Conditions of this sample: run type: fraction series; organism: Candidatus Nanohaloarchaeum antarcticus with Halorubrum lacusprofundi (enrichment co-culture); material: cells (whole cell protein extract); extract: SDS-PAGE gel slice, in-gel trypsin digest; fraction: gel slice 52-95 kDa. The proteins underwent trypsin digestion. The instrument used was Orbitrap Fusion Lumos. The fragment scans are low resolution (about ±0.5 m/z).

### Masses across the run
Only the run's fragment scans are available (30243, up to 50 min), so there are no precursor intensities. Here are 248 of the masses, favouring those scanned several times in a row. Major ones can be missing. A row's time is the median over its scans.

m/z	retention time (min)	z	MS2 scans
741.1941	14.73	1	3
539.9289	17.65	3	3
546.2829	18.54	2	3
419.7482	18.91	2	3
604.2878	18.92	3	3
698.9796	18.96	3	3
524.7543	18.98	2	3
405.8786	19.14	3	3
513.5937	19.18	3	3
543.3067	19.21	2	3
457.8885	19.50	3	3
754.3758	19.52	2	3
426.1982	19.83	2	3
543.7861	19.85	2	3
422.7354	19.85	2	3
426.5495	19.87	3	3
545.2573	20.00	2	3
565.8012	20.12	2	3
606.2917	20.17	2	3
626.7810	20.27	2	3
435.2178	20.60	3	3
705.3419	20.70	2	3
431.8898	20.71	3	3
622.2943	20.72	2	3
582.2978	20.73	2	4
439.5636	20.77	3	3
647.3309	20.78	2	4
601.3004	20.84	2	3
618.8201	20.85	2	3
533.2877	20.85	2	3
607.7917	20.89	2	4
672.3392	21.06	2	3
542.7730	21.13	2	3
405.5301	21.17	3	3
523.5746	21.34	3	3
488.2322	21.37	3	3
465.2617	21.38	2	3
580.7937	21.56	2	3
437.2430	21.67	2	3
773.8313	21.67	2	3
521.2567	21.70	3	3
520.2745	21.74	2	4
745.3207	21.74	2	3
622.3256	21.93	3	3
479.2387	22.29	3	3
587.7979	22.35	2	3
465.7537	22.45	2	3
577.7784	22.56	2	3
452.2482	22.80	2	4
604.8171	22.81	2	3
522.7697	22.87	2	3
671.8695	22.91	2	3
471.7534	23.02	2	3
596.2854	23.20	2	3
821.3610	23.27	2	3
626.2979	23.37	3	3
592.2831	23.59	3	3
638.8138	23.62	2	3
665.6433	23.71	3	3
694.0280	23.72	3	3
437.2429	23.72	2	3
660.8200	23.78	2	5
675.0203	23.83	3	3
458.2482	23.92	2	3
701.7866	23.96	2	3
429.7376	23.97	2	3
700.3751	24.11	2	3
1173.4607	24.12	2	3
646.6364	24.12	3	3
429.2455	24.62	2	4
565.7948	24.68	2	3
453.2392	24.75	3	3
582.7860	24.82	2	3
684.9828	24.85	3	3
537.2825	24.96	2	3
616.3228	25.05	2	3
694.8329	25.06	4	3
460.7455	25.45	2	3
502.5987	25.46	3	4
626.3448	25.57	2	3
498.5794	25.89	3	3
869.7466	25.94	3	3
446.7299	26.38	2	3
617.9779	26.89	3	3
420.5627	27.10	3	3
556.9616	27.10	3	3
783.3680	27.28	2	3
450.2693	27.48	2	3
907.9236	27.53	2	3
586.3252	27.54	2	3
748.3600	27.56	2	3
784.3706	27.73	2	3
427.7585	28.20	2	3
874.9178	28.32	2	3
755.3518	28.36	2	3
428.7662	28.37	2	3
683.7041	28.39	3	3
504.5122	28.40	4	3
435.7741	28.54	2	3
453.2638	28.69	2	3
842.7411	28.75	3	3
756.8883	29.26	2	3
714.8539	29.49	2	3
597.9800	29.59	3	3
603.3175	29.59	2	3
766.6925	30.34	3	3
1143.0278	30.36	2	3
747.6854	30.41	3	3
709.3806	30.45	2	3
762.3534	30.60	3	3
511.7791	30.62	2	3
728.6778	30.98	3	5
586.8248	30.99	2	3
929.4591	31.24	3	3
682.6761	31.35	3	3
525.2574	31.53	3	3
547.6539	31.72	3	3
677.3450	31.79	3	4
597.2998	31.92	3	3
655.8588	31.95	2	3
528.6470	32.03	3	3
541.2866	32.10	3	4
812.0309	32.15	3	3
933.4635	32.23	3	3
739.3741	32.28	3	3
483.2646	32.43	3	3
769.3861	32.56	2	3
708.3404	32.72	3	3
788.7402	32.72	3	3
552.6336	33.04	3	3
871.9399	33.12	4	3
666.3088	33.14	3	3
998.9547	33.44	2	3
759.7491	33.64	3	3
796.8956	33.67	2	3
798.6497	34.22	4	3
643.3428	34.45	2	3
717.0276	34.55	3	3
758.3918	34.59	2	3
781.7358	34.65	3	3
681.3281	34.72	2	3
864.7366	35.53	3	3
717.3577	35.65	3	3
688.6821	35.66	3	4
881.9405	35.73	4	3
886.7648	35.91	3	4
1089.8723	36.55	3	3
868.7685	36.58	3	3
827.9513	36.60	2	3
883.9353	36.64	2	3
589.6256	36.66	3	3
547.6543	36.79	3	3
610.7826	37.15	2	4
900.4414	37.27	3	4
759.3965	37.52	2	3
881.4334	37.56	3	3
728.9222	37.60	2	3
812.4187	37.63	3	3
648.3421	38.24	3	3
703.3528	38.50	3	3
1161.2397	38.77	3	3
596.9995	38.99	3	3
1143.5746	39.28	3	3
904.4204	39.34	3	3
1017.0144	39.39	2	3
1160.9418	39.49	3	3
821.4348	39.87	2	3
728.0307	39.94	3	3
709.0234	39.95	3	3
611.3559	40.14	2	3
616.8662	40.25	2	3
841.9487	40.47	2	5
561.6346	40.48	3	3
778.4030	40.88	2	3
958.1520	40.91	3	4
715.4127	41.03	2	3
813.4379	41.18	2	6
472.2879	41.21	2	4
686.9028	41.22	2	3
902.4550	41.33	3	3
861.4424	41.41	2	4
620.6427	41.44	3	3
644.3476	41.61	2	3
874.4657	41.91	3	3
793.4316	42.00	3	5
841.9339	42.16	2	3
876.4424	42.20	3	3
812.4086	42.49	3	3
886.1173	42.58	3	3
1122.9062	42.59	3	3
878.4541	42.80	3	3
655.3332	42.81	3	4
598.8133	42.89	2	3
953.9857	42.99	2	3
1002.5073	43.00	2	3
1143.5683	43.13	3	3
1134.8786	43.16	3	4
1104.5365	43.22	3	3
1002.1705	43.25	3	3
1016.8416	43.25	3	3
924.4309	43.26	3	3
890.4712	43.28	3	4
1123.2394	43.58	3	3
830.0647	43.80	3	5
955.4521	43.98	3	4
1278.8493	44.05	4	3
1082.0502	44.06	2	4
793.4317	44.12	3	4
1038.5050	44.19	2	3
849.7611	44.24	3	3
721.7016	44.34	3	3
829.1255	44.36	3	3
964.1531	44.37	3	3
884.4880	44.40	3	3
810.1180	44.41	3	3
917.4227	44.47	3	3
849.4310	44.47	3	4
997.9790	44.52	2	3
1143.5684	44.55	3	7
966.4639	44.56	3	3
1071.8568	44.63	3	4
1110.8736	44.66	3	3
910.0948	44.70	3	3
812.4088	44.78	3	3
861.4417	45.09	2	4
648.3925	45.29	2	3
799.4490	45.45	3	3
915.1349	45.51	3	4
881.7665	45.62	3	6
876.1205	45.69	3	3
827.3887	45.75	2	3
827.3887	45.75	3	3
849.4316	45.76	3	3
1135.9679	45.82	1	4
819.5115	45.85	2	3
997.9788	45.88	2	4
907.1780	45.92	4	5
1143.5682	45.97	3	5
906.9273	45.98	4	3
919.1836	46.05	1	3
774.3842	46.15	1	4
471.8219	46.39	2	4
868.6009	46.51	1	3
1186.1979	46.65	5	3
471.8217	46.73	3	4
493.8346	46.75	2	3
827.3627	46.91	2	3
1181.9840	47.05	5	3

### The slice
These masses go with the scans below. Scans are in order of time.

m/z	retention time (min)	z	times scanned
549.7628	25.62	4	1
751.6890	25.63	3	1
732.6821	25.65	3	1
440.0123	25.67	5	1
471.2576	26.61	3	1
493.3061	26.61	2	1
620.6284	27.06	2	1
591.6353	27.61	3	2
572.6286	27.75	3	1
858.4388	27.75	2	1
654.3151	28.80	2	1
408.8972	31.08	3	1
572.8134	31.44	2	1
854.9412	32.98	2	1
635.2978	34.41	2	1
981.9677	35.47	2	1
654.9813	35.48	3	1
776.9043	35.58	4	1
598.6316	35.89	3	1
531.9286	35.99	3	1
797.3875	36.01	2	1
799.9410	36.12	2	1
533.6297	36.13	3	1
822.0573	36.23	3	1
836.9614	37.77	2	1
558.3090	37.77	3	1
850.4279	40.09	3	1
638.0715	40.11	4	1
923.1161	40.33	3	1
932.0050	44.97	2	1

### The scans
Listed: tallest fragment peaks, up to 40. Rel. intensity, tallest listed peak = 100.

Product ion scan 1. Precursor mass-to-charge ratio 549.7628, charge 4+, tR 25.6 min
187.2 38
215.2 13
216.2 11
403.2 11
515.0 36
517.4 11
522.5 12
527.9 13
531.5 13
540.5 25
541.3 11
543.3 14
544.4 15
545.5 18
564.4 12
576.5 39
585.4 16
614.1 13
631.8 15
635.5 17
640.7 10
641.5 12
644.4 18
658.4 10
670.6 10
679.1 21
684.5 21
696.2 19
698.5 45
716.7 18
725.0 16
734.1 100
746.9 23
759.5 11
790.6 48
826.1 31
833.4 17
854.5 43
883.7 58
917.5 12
Identified fragments: y5 (644.4), y6 +D (759.5), y8 +SA (917.5), y10²⁺ +PH (576.5), y12²⁺ +DE (698.5), y13²⁺ +A (734.1), y14²⁺ +L (790.6), y15²⁺ +A (826.1), y16²⁺ +D (883.7), b2 +TL (215.2), y13-H2O²⁺ (725.0), a2 (187.2), a4 (403.2), b12²⁺ or y11²⁺ (640.7), precursor-H2O⁴⁺ (545.5)
Best match: TLSEDALADEPHSADGKFHR
Chance of being right: 99%

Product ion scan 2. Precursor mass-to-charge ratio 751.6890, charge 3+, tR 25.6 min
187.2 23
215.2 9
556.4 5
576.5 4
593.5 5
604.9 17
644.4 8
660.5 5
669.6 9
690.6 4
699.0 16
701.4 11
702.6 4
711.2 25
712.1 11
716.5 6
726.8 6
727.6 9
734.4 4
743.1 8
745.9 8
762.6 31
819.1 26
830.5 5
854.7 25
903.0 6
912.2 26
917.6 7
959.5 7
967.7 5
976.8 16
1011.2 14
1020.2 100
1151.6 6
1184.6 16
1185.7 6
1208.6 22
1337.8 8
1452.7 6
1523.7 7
Relative to scan 1, this peptide measures about 57.02 Da heavier. The peaks in common include scan 1's b2, y5 and y8. Moved by the same mass, divided by the ion's charge: scan 1's y10²⁺ to 604.9, y12²⁺ to 726.8, y13²⁺ to 762.6, y14²⁺ to 819.1, y15²⁺ to 854.7.
Identified fragments: y5 (644.4), y7 +AD (830.5), y8 +S (917.6), y9²⁺ +H[+57.0215] (556.4), y10 +P (1208.6), y10²⁺ (604.9), y11 +E (1337.8), y11²⁺ (669.6), y12 +D (1452.7), y12²⁺ (726.8), y13 +A (1523.7), y13²⁺ (762.6), y14²⁺ +L (819.1), y15²⁺ +A (854.7), y16²⁺ +D (912.2), y17²⁺ +E (976.8), y18²⁺ +S (1020.2), b2 +TL (215.2), y16-H2O²⁺ (903.0), y17-H2O²⁺ (967.7), y18-H2O²⁺ (1011.2), a2 (187.2), precursor-H2O³⁺ (745.9)
Best match: TLSEDALADEPH[+57.0215]SADGKFHR
Chance of being right: 55%
Not ruled out: TLSEDALADEPHSADGKFH[+57.0215]R (prob. 10%); something unlisted (prob. 35%)
The fragments leave the site open.

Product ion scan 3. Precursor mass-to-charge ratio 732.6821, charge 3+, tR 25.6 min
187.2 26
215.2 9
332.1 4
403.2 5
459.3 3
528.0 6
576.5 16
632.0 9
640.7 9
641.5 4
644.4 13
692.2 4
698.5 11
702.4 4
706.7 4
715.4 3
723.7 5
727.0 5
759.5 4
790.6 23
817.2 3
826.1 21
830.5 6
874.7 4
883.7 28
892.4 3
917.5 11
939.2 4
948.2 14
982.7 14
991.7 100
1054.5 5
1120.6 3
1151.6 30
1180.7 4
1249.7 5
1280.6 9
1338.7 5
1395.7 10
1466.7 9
Same neutral mass as scan 1, in a different charge state and at about the same time. The peaks in common include that scan's y5, y6, y8, y10²⁺, y12²⁺, y14²⁺, y15²⁺ and y16²⁺.
Identified fragments: y3 +FHR (459.3), y5 +GK (644.4), y6 +D (759.5), y7 +A (830.5), y8 +S (917.5), y9 +H (1054.5), y10 +P (1151.6), y10²⁺ (576.5), y11 +E (1280.6), y12 +D (1395.7), y12²⁺ (698.5), y13 +A (1466.7), y14²⁺ +L (790.6), y15²⁺ +A (826.1), y16²⁺ +D (883.7), y17²⁺ +E (948.2), y18²⁺ +S (991.7), b2 +TL (215.2), y17-H2O²⁺ (939.2), y18-H2O²⁺ (982.7), a2 (187.2), a4 (403.2), a7 (702.4), b12²⁺ or y11²⁺ (640.7), precursor-H2O³⁺ (727.0)
Best match: TLSEDALADEPHSADGKFHR
Chance of being right: 99%

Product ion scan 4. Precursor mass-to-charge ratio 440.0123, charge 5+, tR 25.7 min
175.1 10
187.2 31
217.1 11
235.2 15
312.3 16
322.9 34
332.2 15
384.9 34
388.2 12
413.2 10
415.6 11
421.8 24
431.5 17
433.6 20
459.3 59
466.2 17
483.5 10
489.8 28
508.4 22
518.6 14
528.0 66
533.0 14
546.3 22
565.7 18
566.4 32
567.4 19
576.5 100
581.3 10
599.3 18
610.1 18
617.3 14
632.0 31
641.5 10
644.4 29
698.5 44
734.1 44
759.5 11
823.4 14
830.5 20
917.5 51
Same neutral mass as scan 3, at another charge and at about the same time. The peaks in common include scan 3's y3, y5, y6, y7, y8, y10²⁺ and y12²⁺.
Identified fragments: y1 +R (175.1), y2 +H (312.3), y3 +F (459.3), y5 +GK (644.4), y5²⁺ (322.9), y6 +D (759.5), y7 +A (830.5), y8 +S (917.5), y10²⁺ +PH (576.5), y10³⁺ (384.9), y12²⁺ +DE (698.5), y12³⁺ (466.2), y13²⁺ +A (734.1), y13³⁺ (489.8), b5 (546.3), b6 +A (617.3), b4-H2O (413.2), b6-H2O (599.3), a2 (187.2)
Best match: TLSEDALADEPHSADGKFHR
Chance of being right: 99%

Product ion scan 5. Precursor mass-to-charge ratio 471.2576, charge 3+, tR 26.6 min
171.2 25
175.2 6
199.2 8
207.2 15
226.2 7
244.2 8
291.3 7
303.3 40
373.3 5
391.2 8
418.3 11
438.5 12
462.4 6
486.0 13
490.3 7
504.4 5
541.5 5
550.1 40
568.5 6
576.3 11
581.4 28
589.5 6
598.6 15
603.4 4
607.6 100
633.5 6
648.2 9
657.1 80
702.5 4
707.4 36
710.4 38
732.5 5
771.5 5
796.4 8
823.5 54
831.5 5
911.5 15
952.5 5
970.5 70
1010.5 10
Identified fragments: y1 +R (175.2), y2 +K (303.3), y3 +D (418.3), y4 +Y (581.4), y4²⁺ (291.3), y5 +E (710.4), y6 +L (823.5), y7 +F (970.5), y7²⁺ (486.0), y8²⁺ +K (550.1), y9²⁺ +D (607.6), y10²⁺ +V (657.1), y10³⁺ (438.5), b2 +VV (199.2), b5 +DKF (589.5), b6 +L (702.5), b7 +E (831.5), y7-H2O (952.5), y9-H2O²⁺ (598.6), y10-H2O²⁺ (648.2), a2 (171.2)
Best match: VVDKFLEYDKR
Chance of being right: 99%

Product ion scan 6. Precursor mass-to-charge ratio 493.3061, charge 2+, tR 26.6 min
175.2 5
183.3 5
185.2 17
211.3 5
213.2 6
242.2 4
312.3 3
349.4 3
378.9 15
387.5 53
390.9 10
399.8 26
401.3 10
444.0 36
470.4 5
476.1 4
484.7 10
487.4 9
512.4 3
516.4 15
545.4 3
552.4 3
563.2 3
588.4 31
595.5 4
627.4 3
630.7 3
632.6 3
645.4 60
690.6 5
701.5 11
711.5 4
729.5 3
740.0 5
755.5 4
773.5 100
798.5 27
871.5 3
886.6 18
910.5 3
Identified fragments: y1 +R (175.2), y3 +IL (401.3), y4 +D (516.4), y5 +E (645.4), y6 +K (773.5), y6²⁺ (387.5), y7 +L (886.6), y7²⁺ (444.0), b2 +VL (213.2), b4 +KE (470.4), y5-H2O (627.4), y6-H2O (755.5), a2 (185.2)
Best match: VLKEDILR
Chance of being right: 99%

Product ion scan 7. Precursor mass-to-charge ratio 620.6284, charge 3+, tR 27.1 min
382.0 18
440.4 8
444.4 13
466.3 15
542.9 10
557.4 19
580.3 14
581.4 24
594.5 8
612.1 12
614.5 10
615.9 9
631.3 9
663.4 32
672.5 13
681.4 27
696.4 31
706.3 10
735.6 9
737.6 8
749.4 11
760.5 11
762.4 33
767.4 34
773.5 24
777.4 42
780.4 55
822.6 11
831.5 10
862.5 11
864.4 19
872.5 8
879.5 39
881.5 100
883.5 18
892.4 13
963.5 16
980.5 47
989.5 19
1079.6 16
Identified fragments: y3 +YQR (466.3), y4 +D (581.4), y5 +D (696.4), y6 +A (767.4), y7 +N (881.5), y8 +V (980.5), y9 +V (1079.6), b5 (580.3), b6 +T (681.4), b7 +V (780.4), b8 +V (879.5), b8²⁺ (440.4), y6-H2O (749.4), y8-NH3 (963.5), b6-H2O (663.4), b7-H2O (762.4), b8-NH3 (862.5), precursor-H2O³⁺ (614.5)
Best match: NHNDVTVVVNADDYQR selected as M+1
Chance of being right: 99%

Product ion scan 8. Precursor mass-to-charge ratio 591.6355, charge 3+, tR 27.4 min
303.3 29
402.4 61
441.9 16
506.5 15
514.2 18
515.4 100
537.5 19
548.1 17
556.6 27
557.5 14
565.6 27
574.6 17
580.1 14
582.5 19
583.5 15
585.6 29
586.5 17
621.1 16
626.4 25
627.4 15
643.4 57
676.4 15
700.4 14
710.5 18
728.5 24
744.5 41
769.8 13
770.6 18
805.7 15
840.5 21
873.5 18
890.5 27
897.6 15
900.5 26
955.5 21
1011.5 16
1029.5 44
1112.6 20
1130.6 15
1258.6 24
Identified fragments: -
Best match: unidentified

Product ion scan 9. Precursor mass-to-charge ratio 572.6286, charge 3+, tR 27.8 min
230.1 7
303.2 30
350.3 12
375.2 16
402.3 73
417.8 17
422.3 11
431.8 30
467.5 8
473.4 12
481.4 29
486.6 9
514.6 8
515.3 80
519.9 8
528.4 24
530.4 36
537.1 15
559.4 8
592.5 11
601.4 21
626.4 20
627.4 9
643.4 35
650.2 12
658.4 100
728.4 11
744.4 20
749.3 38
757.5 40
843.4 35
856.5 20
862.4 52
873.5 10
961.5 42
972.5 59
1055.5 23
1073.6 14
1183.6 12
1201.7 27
Identified fragments: y3 +AGR (303.2), y4 +V (402.3), y5 +L (515.3), y6 +Q (643.4), y7 +T (744.4), y8 +E (873.5), b3 +VLH (350.3), b6 +YNT (728.4), b7 +D (843.4), b7²⁺ (422.3), b8 +E (972.5), b9 +T (1073.6), b10 +Q (1201.7), b10²⁺ (601.4), y6-NH3 (626.4), y8-NH3 (856.5), b9-H2O (1055.5), b9-H2O²⁺ (528.4), b10-H2O (1183.6), b10-H2O²⁺ (592.5), b8²⁺ or y9-NH3²⁺ (486.6)
Best match: VLHYNTDETQLVAGR
Chance of being right: 99%

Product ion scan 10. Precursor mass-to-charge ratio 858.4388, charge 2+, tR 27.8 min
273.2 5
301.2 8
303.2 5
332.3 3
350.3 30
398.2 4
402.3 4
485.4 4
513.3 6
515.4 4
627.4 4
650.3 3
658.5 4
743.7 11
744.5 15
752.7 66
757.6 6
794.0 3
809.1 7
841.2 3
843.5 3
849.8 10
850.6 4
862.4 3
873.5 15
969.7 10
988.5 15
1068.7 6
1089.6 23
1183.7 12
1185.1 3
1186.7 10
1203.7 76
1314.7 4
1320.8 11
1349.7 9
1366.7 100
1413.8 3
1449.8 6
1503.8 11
The same neutral mass as scan 9, in a different charge state and at about the same time. The peaks in common include that scan's b3, b7, y3, y4, y5, y7 and y8.
Identified fragments: y3 +AGR (303.2), y4 +V (402.3), y5 +L (515.4), y7 +TQ (744.5), y8 +E (873.5), y9 +D (988.5), y10 +T (1089.6), y11 +N (1203.7), y12 +Y (1366.7), y13 +H (1503.8), y13²⁺ (752.7), y14²⁺ +L (809.1), b3 +VLH (350.3), b4 +Y (513.3), b5 +N (627.4), b7 +TD (843.5), b11 (1314.7), b12 +V (1413.8), y11-NH3 (1186.7), y12-NH3 (1349.7), b3-H2O (332.3), a4 (485.4), precursor-H2O²⁺ (849.8)
Best match: VLHYNTDETQLVAGR
Chance of being right: 99%

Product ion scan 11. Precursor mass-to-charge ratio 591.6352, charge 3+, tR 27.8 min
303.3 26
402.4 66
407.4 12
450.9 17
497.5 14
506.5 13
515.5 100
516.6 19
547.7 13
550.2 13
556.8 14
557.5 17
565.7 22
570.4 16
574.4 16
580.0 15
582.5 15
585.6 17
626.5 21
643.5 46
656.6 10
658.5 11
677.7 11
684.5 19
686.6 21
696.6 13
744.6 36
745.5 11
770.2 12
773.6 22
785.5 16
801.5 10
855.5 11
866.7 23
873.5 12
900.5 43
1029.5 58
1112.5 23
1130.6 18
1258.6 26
Compared with scan 9, this peptide measures about 57.02 Da heavier. Shared peaks include that scan's y3, y4, y6, y7 and y8. Shifted by that mass, divided by the ion's charge: that scan's b3 to 407.4, b6 to 785.5, b7 to 900.5, b7²⁺ to 450.9, b8 to 1029.5.
Identified fragments: y3 +AGR (303.3), y4 +V (402.4), y6 +QL (643.5), y7 +T (744.6), y8 +E (873.5), b3 +[+57.0215]-VLH (407.4), b4 +Y (570.4), b5 +N (684.5), b6 +T (785.5), b7 +D (900.5), b7²⁺ (450.9), b8 +E (1029.5), b9 +T (1130.6), b10 +Q (1258.6), b11²⁺ +L (686.6), y6-NH3 (626.5), y8-H2O (855.5), b8-H2O²⁺ (506.5), b9-H2O (1112.5), b9-H2O²⁺ (556.8), y5 or b8²⁺ (515.5), precursor-H2O³⁺ (585.6), y7 isotope (745.5)
Best match: [+57.0215]-VLHYNTDETQLVAGR
Chance of being right: 60%
Not ruled out: VLH[+57.0215]YNTDETQLVAGR (prob. 15%); something unlisted (prob. 25%)
The fragments leave the site open.

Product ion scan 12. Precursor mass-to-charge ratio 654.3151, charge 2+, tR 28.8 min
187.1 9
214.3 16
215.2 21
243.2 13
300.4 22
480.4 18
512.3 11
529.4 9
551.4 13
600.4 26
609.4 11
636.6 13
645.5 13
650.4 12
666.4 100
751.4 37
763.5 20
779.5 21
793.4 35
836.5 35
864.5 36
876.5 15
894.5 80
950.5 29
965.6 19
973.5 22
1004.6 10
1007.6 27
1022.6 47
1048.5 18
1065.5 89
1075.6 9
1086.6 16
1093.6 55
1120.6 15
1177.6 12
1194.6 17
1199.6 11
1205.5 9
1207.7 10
Identified fragments: y4 (480.4), y5 +E (609.4), y6 +G (666.4), y7 +I (779.5), y8 +G (836.5), y9 +N (950.5), y10 +D (1065.5), y11 +E (1194.6), b2 +LE (243.2), b5 +DNG (529.4), y10-NH3 (1048.5), y11-NH3 (1177.6), b5-NH3 (512.3), a2 (215.2), precursor-H2O²⁺ (645.5)
Best match: LEDNGIGEGFTR
Chance of being right: 99%

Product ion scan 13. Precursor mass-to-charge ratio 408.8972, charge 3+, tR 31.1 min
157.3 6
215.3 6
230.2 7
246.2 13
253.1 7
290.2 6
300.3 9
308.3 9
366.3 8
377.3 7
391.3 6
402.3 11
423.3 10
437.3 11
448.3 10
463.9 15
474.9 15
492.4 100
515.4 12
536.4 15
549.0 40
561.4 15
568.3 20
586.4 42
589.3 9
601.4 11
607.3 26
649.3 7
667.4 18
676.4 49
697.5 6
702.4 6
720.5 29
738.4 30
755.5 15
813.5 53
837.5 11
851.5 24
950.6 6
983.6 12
Identified fragments: y2 +VK (246.2), y3 +M (377.3), y4 +A (448.3), y5 +L (561.4), y6 +D (676.4), y7 +H (813.5), y8²⁺ +I (463.9), y9 +G (983.6), y9²⁺ (492.4), y10²⁺ +I (549.0), y10³⁺ (366.3)
Best match: GAIGIHDLAMVK
Chance of being right: 99%

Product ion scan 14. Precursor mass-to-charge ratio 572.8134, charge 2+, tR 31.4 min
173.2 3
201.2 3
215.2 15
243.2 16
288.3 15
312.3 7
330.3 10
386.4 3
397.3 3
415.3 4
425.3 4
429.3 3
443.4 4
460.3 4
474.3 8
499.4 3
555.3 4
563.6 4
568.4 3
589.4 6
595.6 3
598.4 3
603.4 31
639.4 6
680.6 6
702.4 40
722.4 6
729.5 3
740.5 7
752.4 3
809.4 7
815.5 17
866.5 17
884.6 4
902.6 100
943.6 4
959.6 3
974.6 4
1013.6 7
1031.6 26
Identified fragments: y2 +LR (288.3), y4 +AD (474.3), y5 +E (603.4), y6 +V (702.4), y7 +L (815.5), y8 +S (902.6), y9 +E (1031.6), b2 +IE (243.2), b3 +S (330.3), b4 +L (443.4), y8-H2O (884.6), y9-H2O (1013.6), b3-H2O (312.3), b4-H2O (425.3), a2 (215.2), a4 (415.3)
Best match: IESLVEADLR
Chance of being right: 99%

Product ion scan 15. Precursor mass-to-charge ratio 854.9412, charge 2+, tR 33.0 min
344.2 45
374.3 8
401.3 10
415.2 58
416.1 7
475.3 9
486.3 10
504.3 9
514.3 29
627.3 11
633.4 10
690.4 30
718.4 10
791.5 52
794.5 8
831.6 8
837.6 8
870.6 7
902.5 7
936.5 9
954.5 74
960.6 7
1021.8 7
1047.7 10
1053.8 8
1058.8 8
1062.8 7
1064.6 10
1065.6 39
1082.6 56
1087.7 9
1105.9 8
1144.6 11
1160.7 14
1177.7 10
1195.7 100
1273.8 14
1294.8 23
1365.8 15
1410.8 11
Identified fragments: y4 (374.3), y5 +T (475.3), y7 +GT (633.4), y8 +G (690.4), y9 +T (791.5), y10 +Y (954.5), y11 +Q (1082.6), y12 +L (1195.7), y13 +V (1294.8), y14 +A (1365.8), b3 +DDI (344.2), b4 +A (415.2), b5 +V (514.3), b6 +L (627.3), y10-H2O (936.5), y11-H2O (1064.6), y11-NH3 (1065.6), y12-H2O (1177.7), a5 (486.3), b4 isotope (416.1)
Best match: DDIAVLQYTGGTTGVAK
Chance of being right: 99%

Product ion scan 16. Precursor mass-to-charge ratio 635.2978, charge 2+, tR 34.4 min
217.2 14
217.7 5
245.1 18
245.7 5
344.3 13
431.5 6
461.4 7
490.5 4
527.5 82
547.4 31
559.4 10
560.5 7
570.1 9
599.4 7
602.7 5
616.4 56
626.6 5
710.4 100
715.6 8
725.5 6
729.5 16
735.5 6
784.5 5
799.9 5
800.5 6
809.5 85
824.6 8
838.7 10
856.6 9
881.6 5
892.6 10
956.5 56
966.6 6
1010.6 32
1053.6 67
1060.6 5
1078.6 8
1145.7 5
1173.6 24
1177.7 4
Identified fragments: y3 +WER (490.5), y4 +G (547.4), y5 +Y (710.4), y6 +V (809.5), y7 +F (956.5), y8 +P (1053.6), y8²⁺ (527.5), b2 +TD (217.2), b4 +PF (461.4), b8 (966.6), precursor-H2O²⁺ (626.6)
Best match: TDPFVYGWER
Chance of being right: 99%

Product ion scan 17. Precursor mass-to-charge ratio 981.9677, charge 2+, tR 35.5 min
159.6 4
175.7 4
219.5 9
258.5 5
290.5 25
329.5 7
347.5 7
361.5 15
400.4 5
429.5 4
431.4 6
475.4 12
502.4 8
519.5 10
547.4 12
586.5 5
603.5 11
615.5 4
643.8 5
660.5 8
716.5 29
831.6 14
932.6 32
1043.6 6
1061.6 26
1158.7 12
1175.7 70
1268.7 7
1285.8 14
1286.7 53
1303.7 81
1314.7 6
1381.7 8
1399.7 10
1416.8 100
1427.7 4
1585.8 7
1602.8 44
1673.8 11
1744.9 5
Identified fragments: y3 +GDR (347.5), y4 +Q (475.4), y5 +Q (603.5), y6 +L (716.5), y7 +D (831.6), y8 +T (932.6), y9 +E (1061.6), y10 +N (1175.7), y11 +Q (1303.7), y12 +L (1416.8), y13 +W (1602.8), y15 +AA (1744.9), b4 (361.5), b5 +W (547.4), b6 +L (660.5), y5-NH3 (586.5), y9-H2O (1043.6), y10-NH3 (1158.7), y11-H2O (1285.8), y11-NH3 (1286.7), y12-NH3 (1399.7), y13-NH3 (1585.8), a5 (519.5), y2 or b3 (290.5), y14 or b15 (1673.8)
Best match: AFAAWLQNETDLQQGDR
Chance of being right: 99%

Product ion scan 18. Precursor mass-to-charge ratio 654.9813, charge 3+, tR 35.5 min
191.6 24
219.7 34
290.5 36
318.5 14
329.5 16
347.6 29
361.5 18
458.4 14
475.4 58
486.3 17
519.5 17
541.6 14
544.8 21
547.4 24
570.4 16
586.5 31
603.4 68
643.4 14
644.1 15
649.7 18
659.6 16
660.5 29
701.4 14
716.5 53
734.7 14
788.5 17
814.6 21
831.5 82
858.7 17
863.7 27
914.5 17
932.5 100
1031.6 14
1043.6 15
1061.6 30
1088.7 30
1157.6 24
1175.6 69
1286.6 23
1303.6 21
Same neutral mass as scan 17, at another charge and at about the same time. Recurring here: that scan's y4, y5, y6, y7, y8, y9, y10 and y11.
Identified fragments: y3 +GDR (347.6), y4 +Q (475.4), y5 +Q (603.4), y6 +L (716.5), y7 +D (831.5), y8 +T (932.5), y9 +E (1061.6), y10 +N (1175.6), y11 +Q (1303.6), b4 (361.5), b5 +W (547.4), b6 +L (660.5), b7 +Q (788.5), b9 +NE (1031.6), y5-NH3 (586.5), y7-NH3 (814.6), y8-H2O (914.5), a5 (519.5), y2 or b3 (290.5), y11-H2O²⁺ or b6-NH3 (643.4)
Best match: AFAAWLQNETDLQQGDR
Chance of being right: 99%

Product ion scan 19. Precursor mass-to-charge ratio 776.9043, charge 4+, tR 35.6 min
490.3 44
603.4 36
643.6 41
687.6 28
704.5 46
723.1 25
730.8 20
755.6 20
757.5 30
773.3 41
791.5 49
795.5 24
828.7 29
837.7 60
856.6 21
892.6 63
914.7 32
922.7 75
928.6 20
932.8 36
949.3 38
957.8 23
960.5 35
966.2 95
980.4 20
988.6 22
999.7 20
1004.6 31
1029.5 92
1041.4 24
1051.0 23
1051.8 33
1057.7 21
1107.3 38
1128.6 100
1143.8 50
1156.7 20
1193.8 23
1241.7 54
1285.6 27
Identified fragments: -
Best match: no reliable match

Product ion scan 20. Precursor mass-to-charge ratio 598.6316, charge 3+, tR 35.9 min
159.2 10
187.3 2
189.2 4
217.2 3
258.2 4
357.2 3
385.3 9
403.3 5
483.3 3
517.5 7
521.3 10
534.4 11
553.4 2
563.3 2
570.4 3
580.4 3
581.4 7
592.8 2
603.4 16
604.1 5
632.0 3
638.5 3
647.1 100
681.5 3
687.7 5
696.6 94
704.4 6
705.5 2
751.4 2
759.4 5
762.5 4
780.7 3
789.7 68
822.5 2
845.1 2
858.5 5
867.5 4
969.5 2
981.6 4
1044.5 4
Identified fragments: y4 (534.4), y6 +ID (762.5), y10²⁺ (603.4), y11²⁺ +S (647.1), y12²⁺ +V (696.6), y13²⁺ +W (789.7), b2 +DT (217.2), b3 +W (403.3), b3-H2O (385.3), a2 (189.2), precursor-H2O³⁺ (592.8), W immonium (159.2)
Best match: DTWVSGDRDIDLFVR
Chance of being right: 99%

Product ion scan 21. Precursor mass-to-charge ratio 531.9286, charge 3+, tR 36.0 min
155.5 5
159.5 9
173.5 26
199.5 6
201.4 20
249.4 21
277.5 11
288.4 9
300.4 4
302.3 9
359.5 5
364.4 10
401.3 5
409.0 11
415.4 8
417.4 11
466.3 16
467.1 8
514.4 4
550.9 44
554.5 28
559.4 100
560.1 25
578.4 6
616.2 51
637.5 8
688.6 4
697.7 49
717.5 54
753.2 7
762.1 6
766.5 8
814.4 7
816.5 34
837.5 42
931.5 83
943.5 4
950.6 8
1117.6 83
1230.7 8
Identified fragments: y2 +LR (288.4), y3 +E (417.4), y4 +H (554.5), y5 +Y (717.5), y5²⁺ (359.5), y6 +V (816.5), y6²⁺ (409.0), y7 +D (931.5), y7²⁺ (466.3), y8 +W (1117.6), y8²⁺ (559.4), y9 +L (1230.7), y9²⁺ (616.2), y10²⁺ +Y (697.7), y11²⁺ +E (762.1), b2 +AE (201.4), b3 +Y (364.4), y10-H2O²⁺ (688.6), y11-H2O²⁺ (753.2)
Best match: AEYLWDVYHELR
Chance of being right: 99%

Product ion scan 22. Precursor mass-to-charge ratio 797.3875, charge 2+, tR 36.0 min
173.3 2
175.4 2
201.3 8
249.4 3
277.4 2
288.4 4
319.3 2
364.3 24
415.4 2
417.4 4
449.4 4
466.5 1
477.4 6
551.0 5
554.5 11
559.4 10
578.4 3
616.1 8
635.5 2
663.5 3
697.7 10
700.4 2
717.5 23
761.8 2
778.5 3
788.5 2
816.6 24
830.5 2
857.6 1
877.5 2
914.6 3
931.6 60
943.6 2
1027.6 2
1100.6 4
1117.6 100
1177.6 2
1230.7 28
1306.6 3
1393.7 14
The same neutral mass as scan 21, in a different charge state and at about the same time. The peaks in common include that scan's y5, y6, y7, y8, y8²⁺, y9, y9²⁺ and y10²⁺.
Identified fragments: y1 +R (175.4), y2 +L (288.4), y3 +E (417.4), y4 +H (554.5), y5 +Y (717.5), y6 +V (816.6), y7 +D (931.6), y8 +W (1117.6), y8²⁺ (559.4), y9 +L (1230.7), y9²⁺ (616.1), y10 +Y (1393.7), y10²⁺ (697.7), b2 +AE (201.3), b3 +Y (364.3), b4 +L (477.4), b5 +W (663.5), b6 +D (778.5), b7 +V (877.5), b9 +YH (1177.6), b10 +E (1306.6), y5-NH3 (700.4), y7-NH3 (914.6), y8-NH3 (1100.6), a2 (173.3), a4 (449.4), precursor-H2O²⁺ (788.5)
Best match: AEYLWDVYHELR
Chance of being right: 99%

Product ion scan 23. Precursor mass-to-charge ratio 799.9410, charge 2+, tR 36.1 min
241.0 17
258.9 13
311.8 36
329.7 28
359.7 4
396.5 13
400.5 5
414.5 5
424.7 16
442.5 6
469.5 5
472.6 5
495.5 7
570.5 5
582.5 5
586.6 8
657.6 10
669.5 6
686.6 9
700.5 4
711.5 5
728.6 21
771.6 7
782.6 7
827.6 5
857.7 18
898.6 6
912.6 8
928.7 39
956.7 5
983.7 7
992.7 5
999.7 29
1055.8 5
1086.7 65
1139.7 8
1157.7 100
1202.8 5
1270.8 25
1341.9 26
Identified fragments: y4 (472.6), y5 +N (586.6), y6 +A (657.6), y7 +A (728.6), y8 +E (857.7), y9 +A (928.7), y10 +A (999.7), y11 +S (1086.7), y12 +A (1157.7), y13 +I (1270.8), y14 +A (1341.9), b4 (442.5), y7-NH3 (711.5), y12-H2O (1139.7), y12-H2O²⁺ (570.5), b5-H2O (495.5), b6-H2O (582.5), a4 (414.5)
Best match: EQAIASAAEAANLVLK
Chance of being right: 99%

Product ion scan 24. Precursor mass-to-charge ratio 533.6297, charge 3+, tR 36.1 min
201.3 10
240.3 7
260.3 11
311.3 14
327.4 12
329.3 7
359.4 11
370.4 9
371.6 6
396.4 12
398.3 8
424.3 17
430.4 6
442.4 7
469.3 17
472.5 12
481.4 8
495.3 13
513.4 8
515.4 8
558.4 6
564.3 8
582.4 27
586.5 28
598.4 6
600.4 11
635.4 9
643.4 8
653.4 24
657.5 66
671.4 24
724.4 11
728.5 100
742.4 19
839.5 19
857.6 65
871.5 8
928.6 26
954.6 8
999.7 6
Same neutral mass as scan 23, in a different charge state and at about the same time. Recurring here: that scan's b4, y4, y5, y6, y7, y8, y9 and y10.
Identified fragments: y2 +LK (260.3), y3 +V (359.4), y4 +L (472.5), y5 +N (586.5), y6 +A (657.5), y7 +A (728.5), y8 +E (857.6), y9 +A (928.6), y10 +A (999.7), b4 (442.4), b5 +A (513.4), b6 +S (600.4), b7 +A (671.4), b8 +A (742.4), b9 +E (871.5), b12²⁺ +AAN (564.3), y8-H2O (839.5), b2-H2O (240.3), b3-H2O (311.3), b4-H2O (424.3), b5-H2O (495.3), b6-H2O (582.4), b7-H2O (653.4), b8-H2O (724.4), a7 (643.4)
Best match: EQAIASAAEAANLVLK
Chance of being right: 99%

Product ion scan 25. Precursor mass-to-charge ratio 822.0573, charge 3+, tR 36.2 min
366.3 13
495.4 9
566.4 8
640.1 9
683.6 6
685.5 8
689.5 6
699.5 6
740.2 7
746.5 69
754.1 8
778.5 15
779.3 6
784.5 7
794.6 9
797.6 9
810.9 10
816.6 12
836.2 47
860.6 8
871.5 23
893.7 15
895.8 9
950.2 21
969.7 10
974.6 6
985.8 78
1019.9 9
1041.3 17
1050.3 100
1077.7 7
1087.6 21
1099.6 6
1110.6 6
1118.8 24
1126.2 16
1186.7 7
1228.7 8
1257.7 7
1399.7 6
Identified fragments: y5 (685.5), y6 +W (871.5), y8 +TD (1087.6), y9 +V (1186.7), y10 +A (1257.7), y12 +AA (1399.7), y13²⁺ +R (778.5), y14²⁺ +D (836.2), y15²⁺ +D (893.7), y16²⁺ +L (950.2), y17²⁺ +A (985.8), y18²⁺ +E (1050.3), y19²⁺ +H (1118.8), b3 +DLH (366.3), b4 +E (495.4), b5 +A (566.4), b7 +LD (794.6), b12²⁺ (640.1), b13²⁺ +V (689.5), b15²⁺ +TD (797.6), y18-H2O²⁺ (1041.3)
Best match: DLHEALDDRAAAVTDWYAFER
Chance of being right: 99%

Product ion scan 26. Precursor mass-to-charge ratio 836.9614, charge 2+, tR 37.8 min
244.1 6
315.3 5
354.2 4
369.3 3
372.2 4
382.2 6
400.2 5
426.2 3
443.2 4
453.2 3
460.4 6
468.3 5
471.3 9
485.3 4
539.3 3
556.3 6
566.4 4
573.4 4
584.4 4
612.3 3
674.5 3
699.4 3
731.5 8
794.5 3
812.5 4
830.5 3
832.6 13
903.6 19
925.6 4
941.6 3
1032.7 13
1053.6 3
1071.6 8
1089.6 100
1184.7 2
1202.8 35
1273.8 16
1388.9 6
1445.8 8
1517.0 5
Identified fragments: y4 (460.4), y5 +L (573.4), y6 +T (674.5), y7 +G (731.5), y8 +T (832.6), y9 +A (903.6), y10 +E (1032.7), y11 +G (1089.6), y12 +I (1202.8), y13 +A (1273.8), y14 +D (1388.9), y15 +G (1445.8), y16 +A (1517.0), b5 (400.2), b6 +A (471.3), b7 +I (584.4), y11-H2O (1071.6), y12-H2O (1184.7), b5-H2O (382.2), b6-H2O (453.2), b7-H2O (566.4), a5 (372.2)
Best match: GVAGDAIGEATGTLSLLK
Chance of being right: 99%

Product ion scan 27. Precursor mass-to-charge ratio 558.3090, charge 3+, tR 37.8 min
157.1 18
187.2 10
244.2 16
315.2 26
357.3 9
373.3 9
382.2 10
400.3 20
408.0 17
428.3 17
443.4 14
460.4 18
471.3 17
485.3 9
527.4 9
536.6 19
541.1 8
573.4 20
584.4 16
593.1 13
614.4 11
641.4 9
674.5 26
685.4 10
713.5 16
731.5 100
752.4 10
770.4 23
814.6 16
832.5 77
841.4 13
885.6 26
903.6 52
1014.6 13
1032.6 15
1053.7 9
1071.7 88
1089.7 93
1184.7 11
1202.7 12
Same neutral mass as scan 26, in a different charge state and at about the same time. Recurring here: that scan's y5, y6, y7, y8, y9, y10, y11 and y12.
Identified fragments: y3 +LLK (373.3), y3²⁺ (187.2), y4 +S (460.4), y5 +L (573.4), y6 +T (674.5), y7 +G (731.5), y8 +T (832.5), y9 +A (903.6), y10 +E (1032.6), y11 +G (1089.7), y12 +I (1202.7), b2 +GV (157.1), b5 +AGD (400.3), b6 +A (471.3), b7 +I (584.4), b8 +G (641.4), b9 +E (770.4), b10 +A (841.4), y7-H2O (713.5), y8-H2O (814.6), y9-H2O (885.6), y10-H2O (1014.6), y11-H2O (1071.7), y12-H2O (1184.7), y12-H2O²⁺ (593.1), b5-H2O (382.2), b9-H2O (752.4), y9-H2O²⁺ or y4-NH3 (443.4)
Best match: GVAGDAIGEATGTLSLLK
Chance of being right: 99%

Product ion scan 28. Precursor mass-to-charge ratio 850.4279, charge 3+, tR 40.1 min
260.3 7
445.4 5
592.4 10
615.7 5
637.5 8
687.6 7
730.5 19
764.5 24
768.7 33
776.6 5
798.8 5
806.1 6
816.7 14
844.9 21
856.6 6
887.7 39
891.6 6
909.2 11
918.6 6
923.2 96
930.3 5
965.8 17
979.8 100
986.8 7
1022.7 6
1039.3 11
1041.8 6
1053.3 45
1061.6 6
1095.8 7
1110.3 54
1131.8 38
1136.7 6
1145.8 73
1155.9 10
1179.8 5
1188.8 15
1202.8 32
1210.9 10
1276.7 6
Identified fragments: y2 +LK (260.3), y5 +FNA (592.4), y7 +AL (776.6), y9 +AA (918.6), y13 (1276.7), y20³⁺ (730.5), y21³⁺ +D (768.7), b10²⁺ (637.5), b14²⁺ (816.7), b16²⁺ +AA (887.7), b17²⁺ +A (923.2), b17³⁺ (615.7), b18²⁺ +L (979.8), b19²⁺ +F (1053.3), b20²⁺ +N (1110.3), b21²⁺ +A (1145.8), b21³⁺ (764.5), b21-H2O²⁺ (1136.7)
Best match: MDDELRERVEAASEAAALFNALK
Chance of being right: 90%

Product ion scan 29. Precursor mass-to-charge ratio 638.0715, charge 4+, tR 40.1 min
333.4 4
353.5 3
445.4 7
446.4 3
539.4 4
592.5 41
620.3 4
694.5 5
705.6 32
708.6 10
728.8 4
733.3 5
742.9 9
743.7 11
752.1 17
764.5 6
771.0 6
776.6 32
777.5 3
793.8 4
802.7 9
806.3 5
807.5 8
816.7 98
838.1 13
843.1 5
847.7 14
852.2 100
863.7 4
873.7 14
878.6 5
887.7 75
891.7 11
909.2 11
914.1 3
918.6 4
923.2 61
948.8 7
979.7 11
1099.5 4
Same neutral mass as scan 28, at another charge and at about the same time. Shared peaks include that scan's b14²⁺, b16²⁺, b17²⁺, b18²⁺, y5, y7 and y9.
Identified fragments: y4 (445.4), y5 +F (592.5), y6 +L (705.6), y6²⁺ (353.5), y7 +A (776.6), y8 +A (847.7), y9 +A (918.6), b12²⁺ (708.6), b13²⁺ +S (752.1), b14²⁺ +E (816.7), b15²⁺ +A (852.2), b16²⁺ +A (887.7), b17²⁺ +A (923.2), b18²⁺ +L (979.7), y14-H2O²⁺ (694.5), b13-H2O²⁺ (742.9), b14-H2O²⁺ (807.5), b15-H2O²⁺ (843.1), b16-H2O²⁺ (878.6), b17-H2O²⁺ (914.1), y7 isotope (777.5)
Best match: MDDELRERVEAASEAAALFNALK
Chance of being right: 90%

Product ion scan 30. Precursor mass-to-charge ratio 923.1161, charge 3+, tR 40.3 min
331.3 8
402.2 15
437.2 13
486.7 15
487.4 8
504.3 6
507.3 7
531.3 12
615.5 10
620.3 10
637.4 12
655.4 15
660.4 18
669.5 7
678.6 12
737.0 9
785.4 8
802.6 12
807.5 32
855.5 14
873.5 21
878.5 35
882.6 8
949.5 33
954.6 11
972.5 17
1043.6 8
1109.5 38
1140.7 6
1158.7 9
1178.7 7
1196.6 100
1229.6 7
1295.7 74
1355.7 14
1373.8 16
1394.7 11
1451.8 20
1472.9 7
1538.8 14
Identified fragments: y3 +GVR (331.3), y4 +A (402.2), y5 +E (531.3), y6 +E (660.4), y7 +F (807.5), y8 +A (878.5), y9 +A (949.5), y10 +C[+57.0215] (1109.5), y11 +S (1196.6), y12 +V (1295.7), y13 +V (1394.7), y14 +G (1451.8), y15 +S (1538.8), b7 (655.4), b8 +F (802.6), b9 +A (873.5), b9²⁺ (437.2), b10 +V (972.5), b11 +A (1043.6), b12 +D (1158.7), b13 +A (1229.6), b13²⁺ (615.5), b15 +SG (1373.8), b16 +V (1472.9), b16²⁺ (737.0), y11-H2O (1178.7), b7-H2O (637.4), b8-NH3 (785.4), b9-H2O (855.5), b10-H2O (954.6), b12-H2O (1140.7), b15-H2O (1355.7), b15-H2O²⁺ (678.6)
Best match: QTGGPTIFAVADASGVVSC[+57.0215]AAFEEAGVR
Chance of being right: 98%

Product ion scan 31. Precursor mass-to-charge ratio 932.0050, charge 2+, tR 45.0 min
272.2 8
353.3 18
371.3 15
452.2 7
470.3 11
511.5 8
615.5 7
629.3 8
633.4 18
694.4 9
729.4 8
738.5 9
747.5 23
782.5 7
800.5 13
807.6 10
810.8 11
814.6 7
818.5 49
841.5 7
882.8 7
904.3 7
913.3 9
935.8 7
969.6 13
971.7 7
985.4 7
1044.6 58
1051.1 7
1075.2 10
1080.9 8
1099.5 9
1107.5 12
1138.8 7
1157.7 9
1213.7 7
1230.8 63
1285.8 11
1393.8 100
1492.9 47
Identified fragments: y6 (747.5), y7 +A (818.5), y9 +LL (1044.6), y11 +YW (1393.8), y12 +V (1492.9), b4 (371.3), b5 +V (470.3), y6-H2O (729.4), y7-H2O (800.5), b4-H2O (353.3), b6-H2O (615.5), y5 or b6 (633.4), y10 or b11 (1230.8)
Best match: ALSVVYWLLANETLDR
Chance of being right: 99%

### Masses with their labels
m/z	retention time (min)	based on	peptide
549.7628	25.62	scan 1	TLSEDALADEPHSADGKFHR
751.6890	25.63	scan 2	TLSEDALADEPH[+57.0215]SADGKFHR (uncertain)
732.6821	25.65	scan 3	TLSEDALADEPHSADGKFHR
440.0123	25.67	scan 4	TLSEDALADEPHSADGKFHR
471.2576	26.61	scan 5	VVDKFLEYDKR
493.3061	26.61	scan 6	VLKEDILR
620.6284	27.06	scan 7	NHNDVTVVVNADDYQR selected as M+1
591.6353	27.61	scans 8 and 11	[+57.0215]-VLHYNTDETQLVAGR (uncertain)
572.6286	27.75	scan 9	VLHYNTDETQLVAGR
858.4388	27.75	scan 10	VLHYNTDETQLVAGR
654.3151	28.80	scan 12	LEDNGIGEGFTR
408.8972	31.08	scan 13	GAIGIHDLAMVK
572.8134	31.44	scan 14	IESLVEADLR
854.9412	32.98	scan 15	DDIAVLQYTGGTTGVAK
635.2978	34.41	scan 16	TDPFVYGWER
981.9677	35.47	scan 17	AFAAWLQNETDLQQGDR
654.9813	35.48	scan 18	AFAAWLQNETDLQQGDR
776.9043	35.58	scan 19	unknown
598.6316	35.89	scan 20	DTWVSGDRDIDLFVR
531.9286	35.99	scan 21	AEYLWDVYHELR
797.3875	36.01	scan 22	AEYLWDVYHELR
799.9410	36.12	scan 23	EQAIASAAEAANLVLK
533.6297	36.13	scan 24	EQAIASAAEAANLVLK
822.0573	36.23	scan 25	DLHEALDDRAAAVTDWYAFER
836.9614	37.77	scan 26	GVAGDAIGEATGTLSLLK
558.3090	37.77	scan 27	GVAGDAIGEATGTLSLLK
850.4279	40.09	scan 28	MDDELRERVEAASEAAALFNALK
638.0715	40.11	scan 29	MDDELRERVEAASEAAALFNALK
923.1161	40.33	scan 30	QTGGPTIFAVADASGVVSC[+57.0215]AAFEEAGVR
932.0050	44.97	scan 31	ALSVVYWLLANETLDR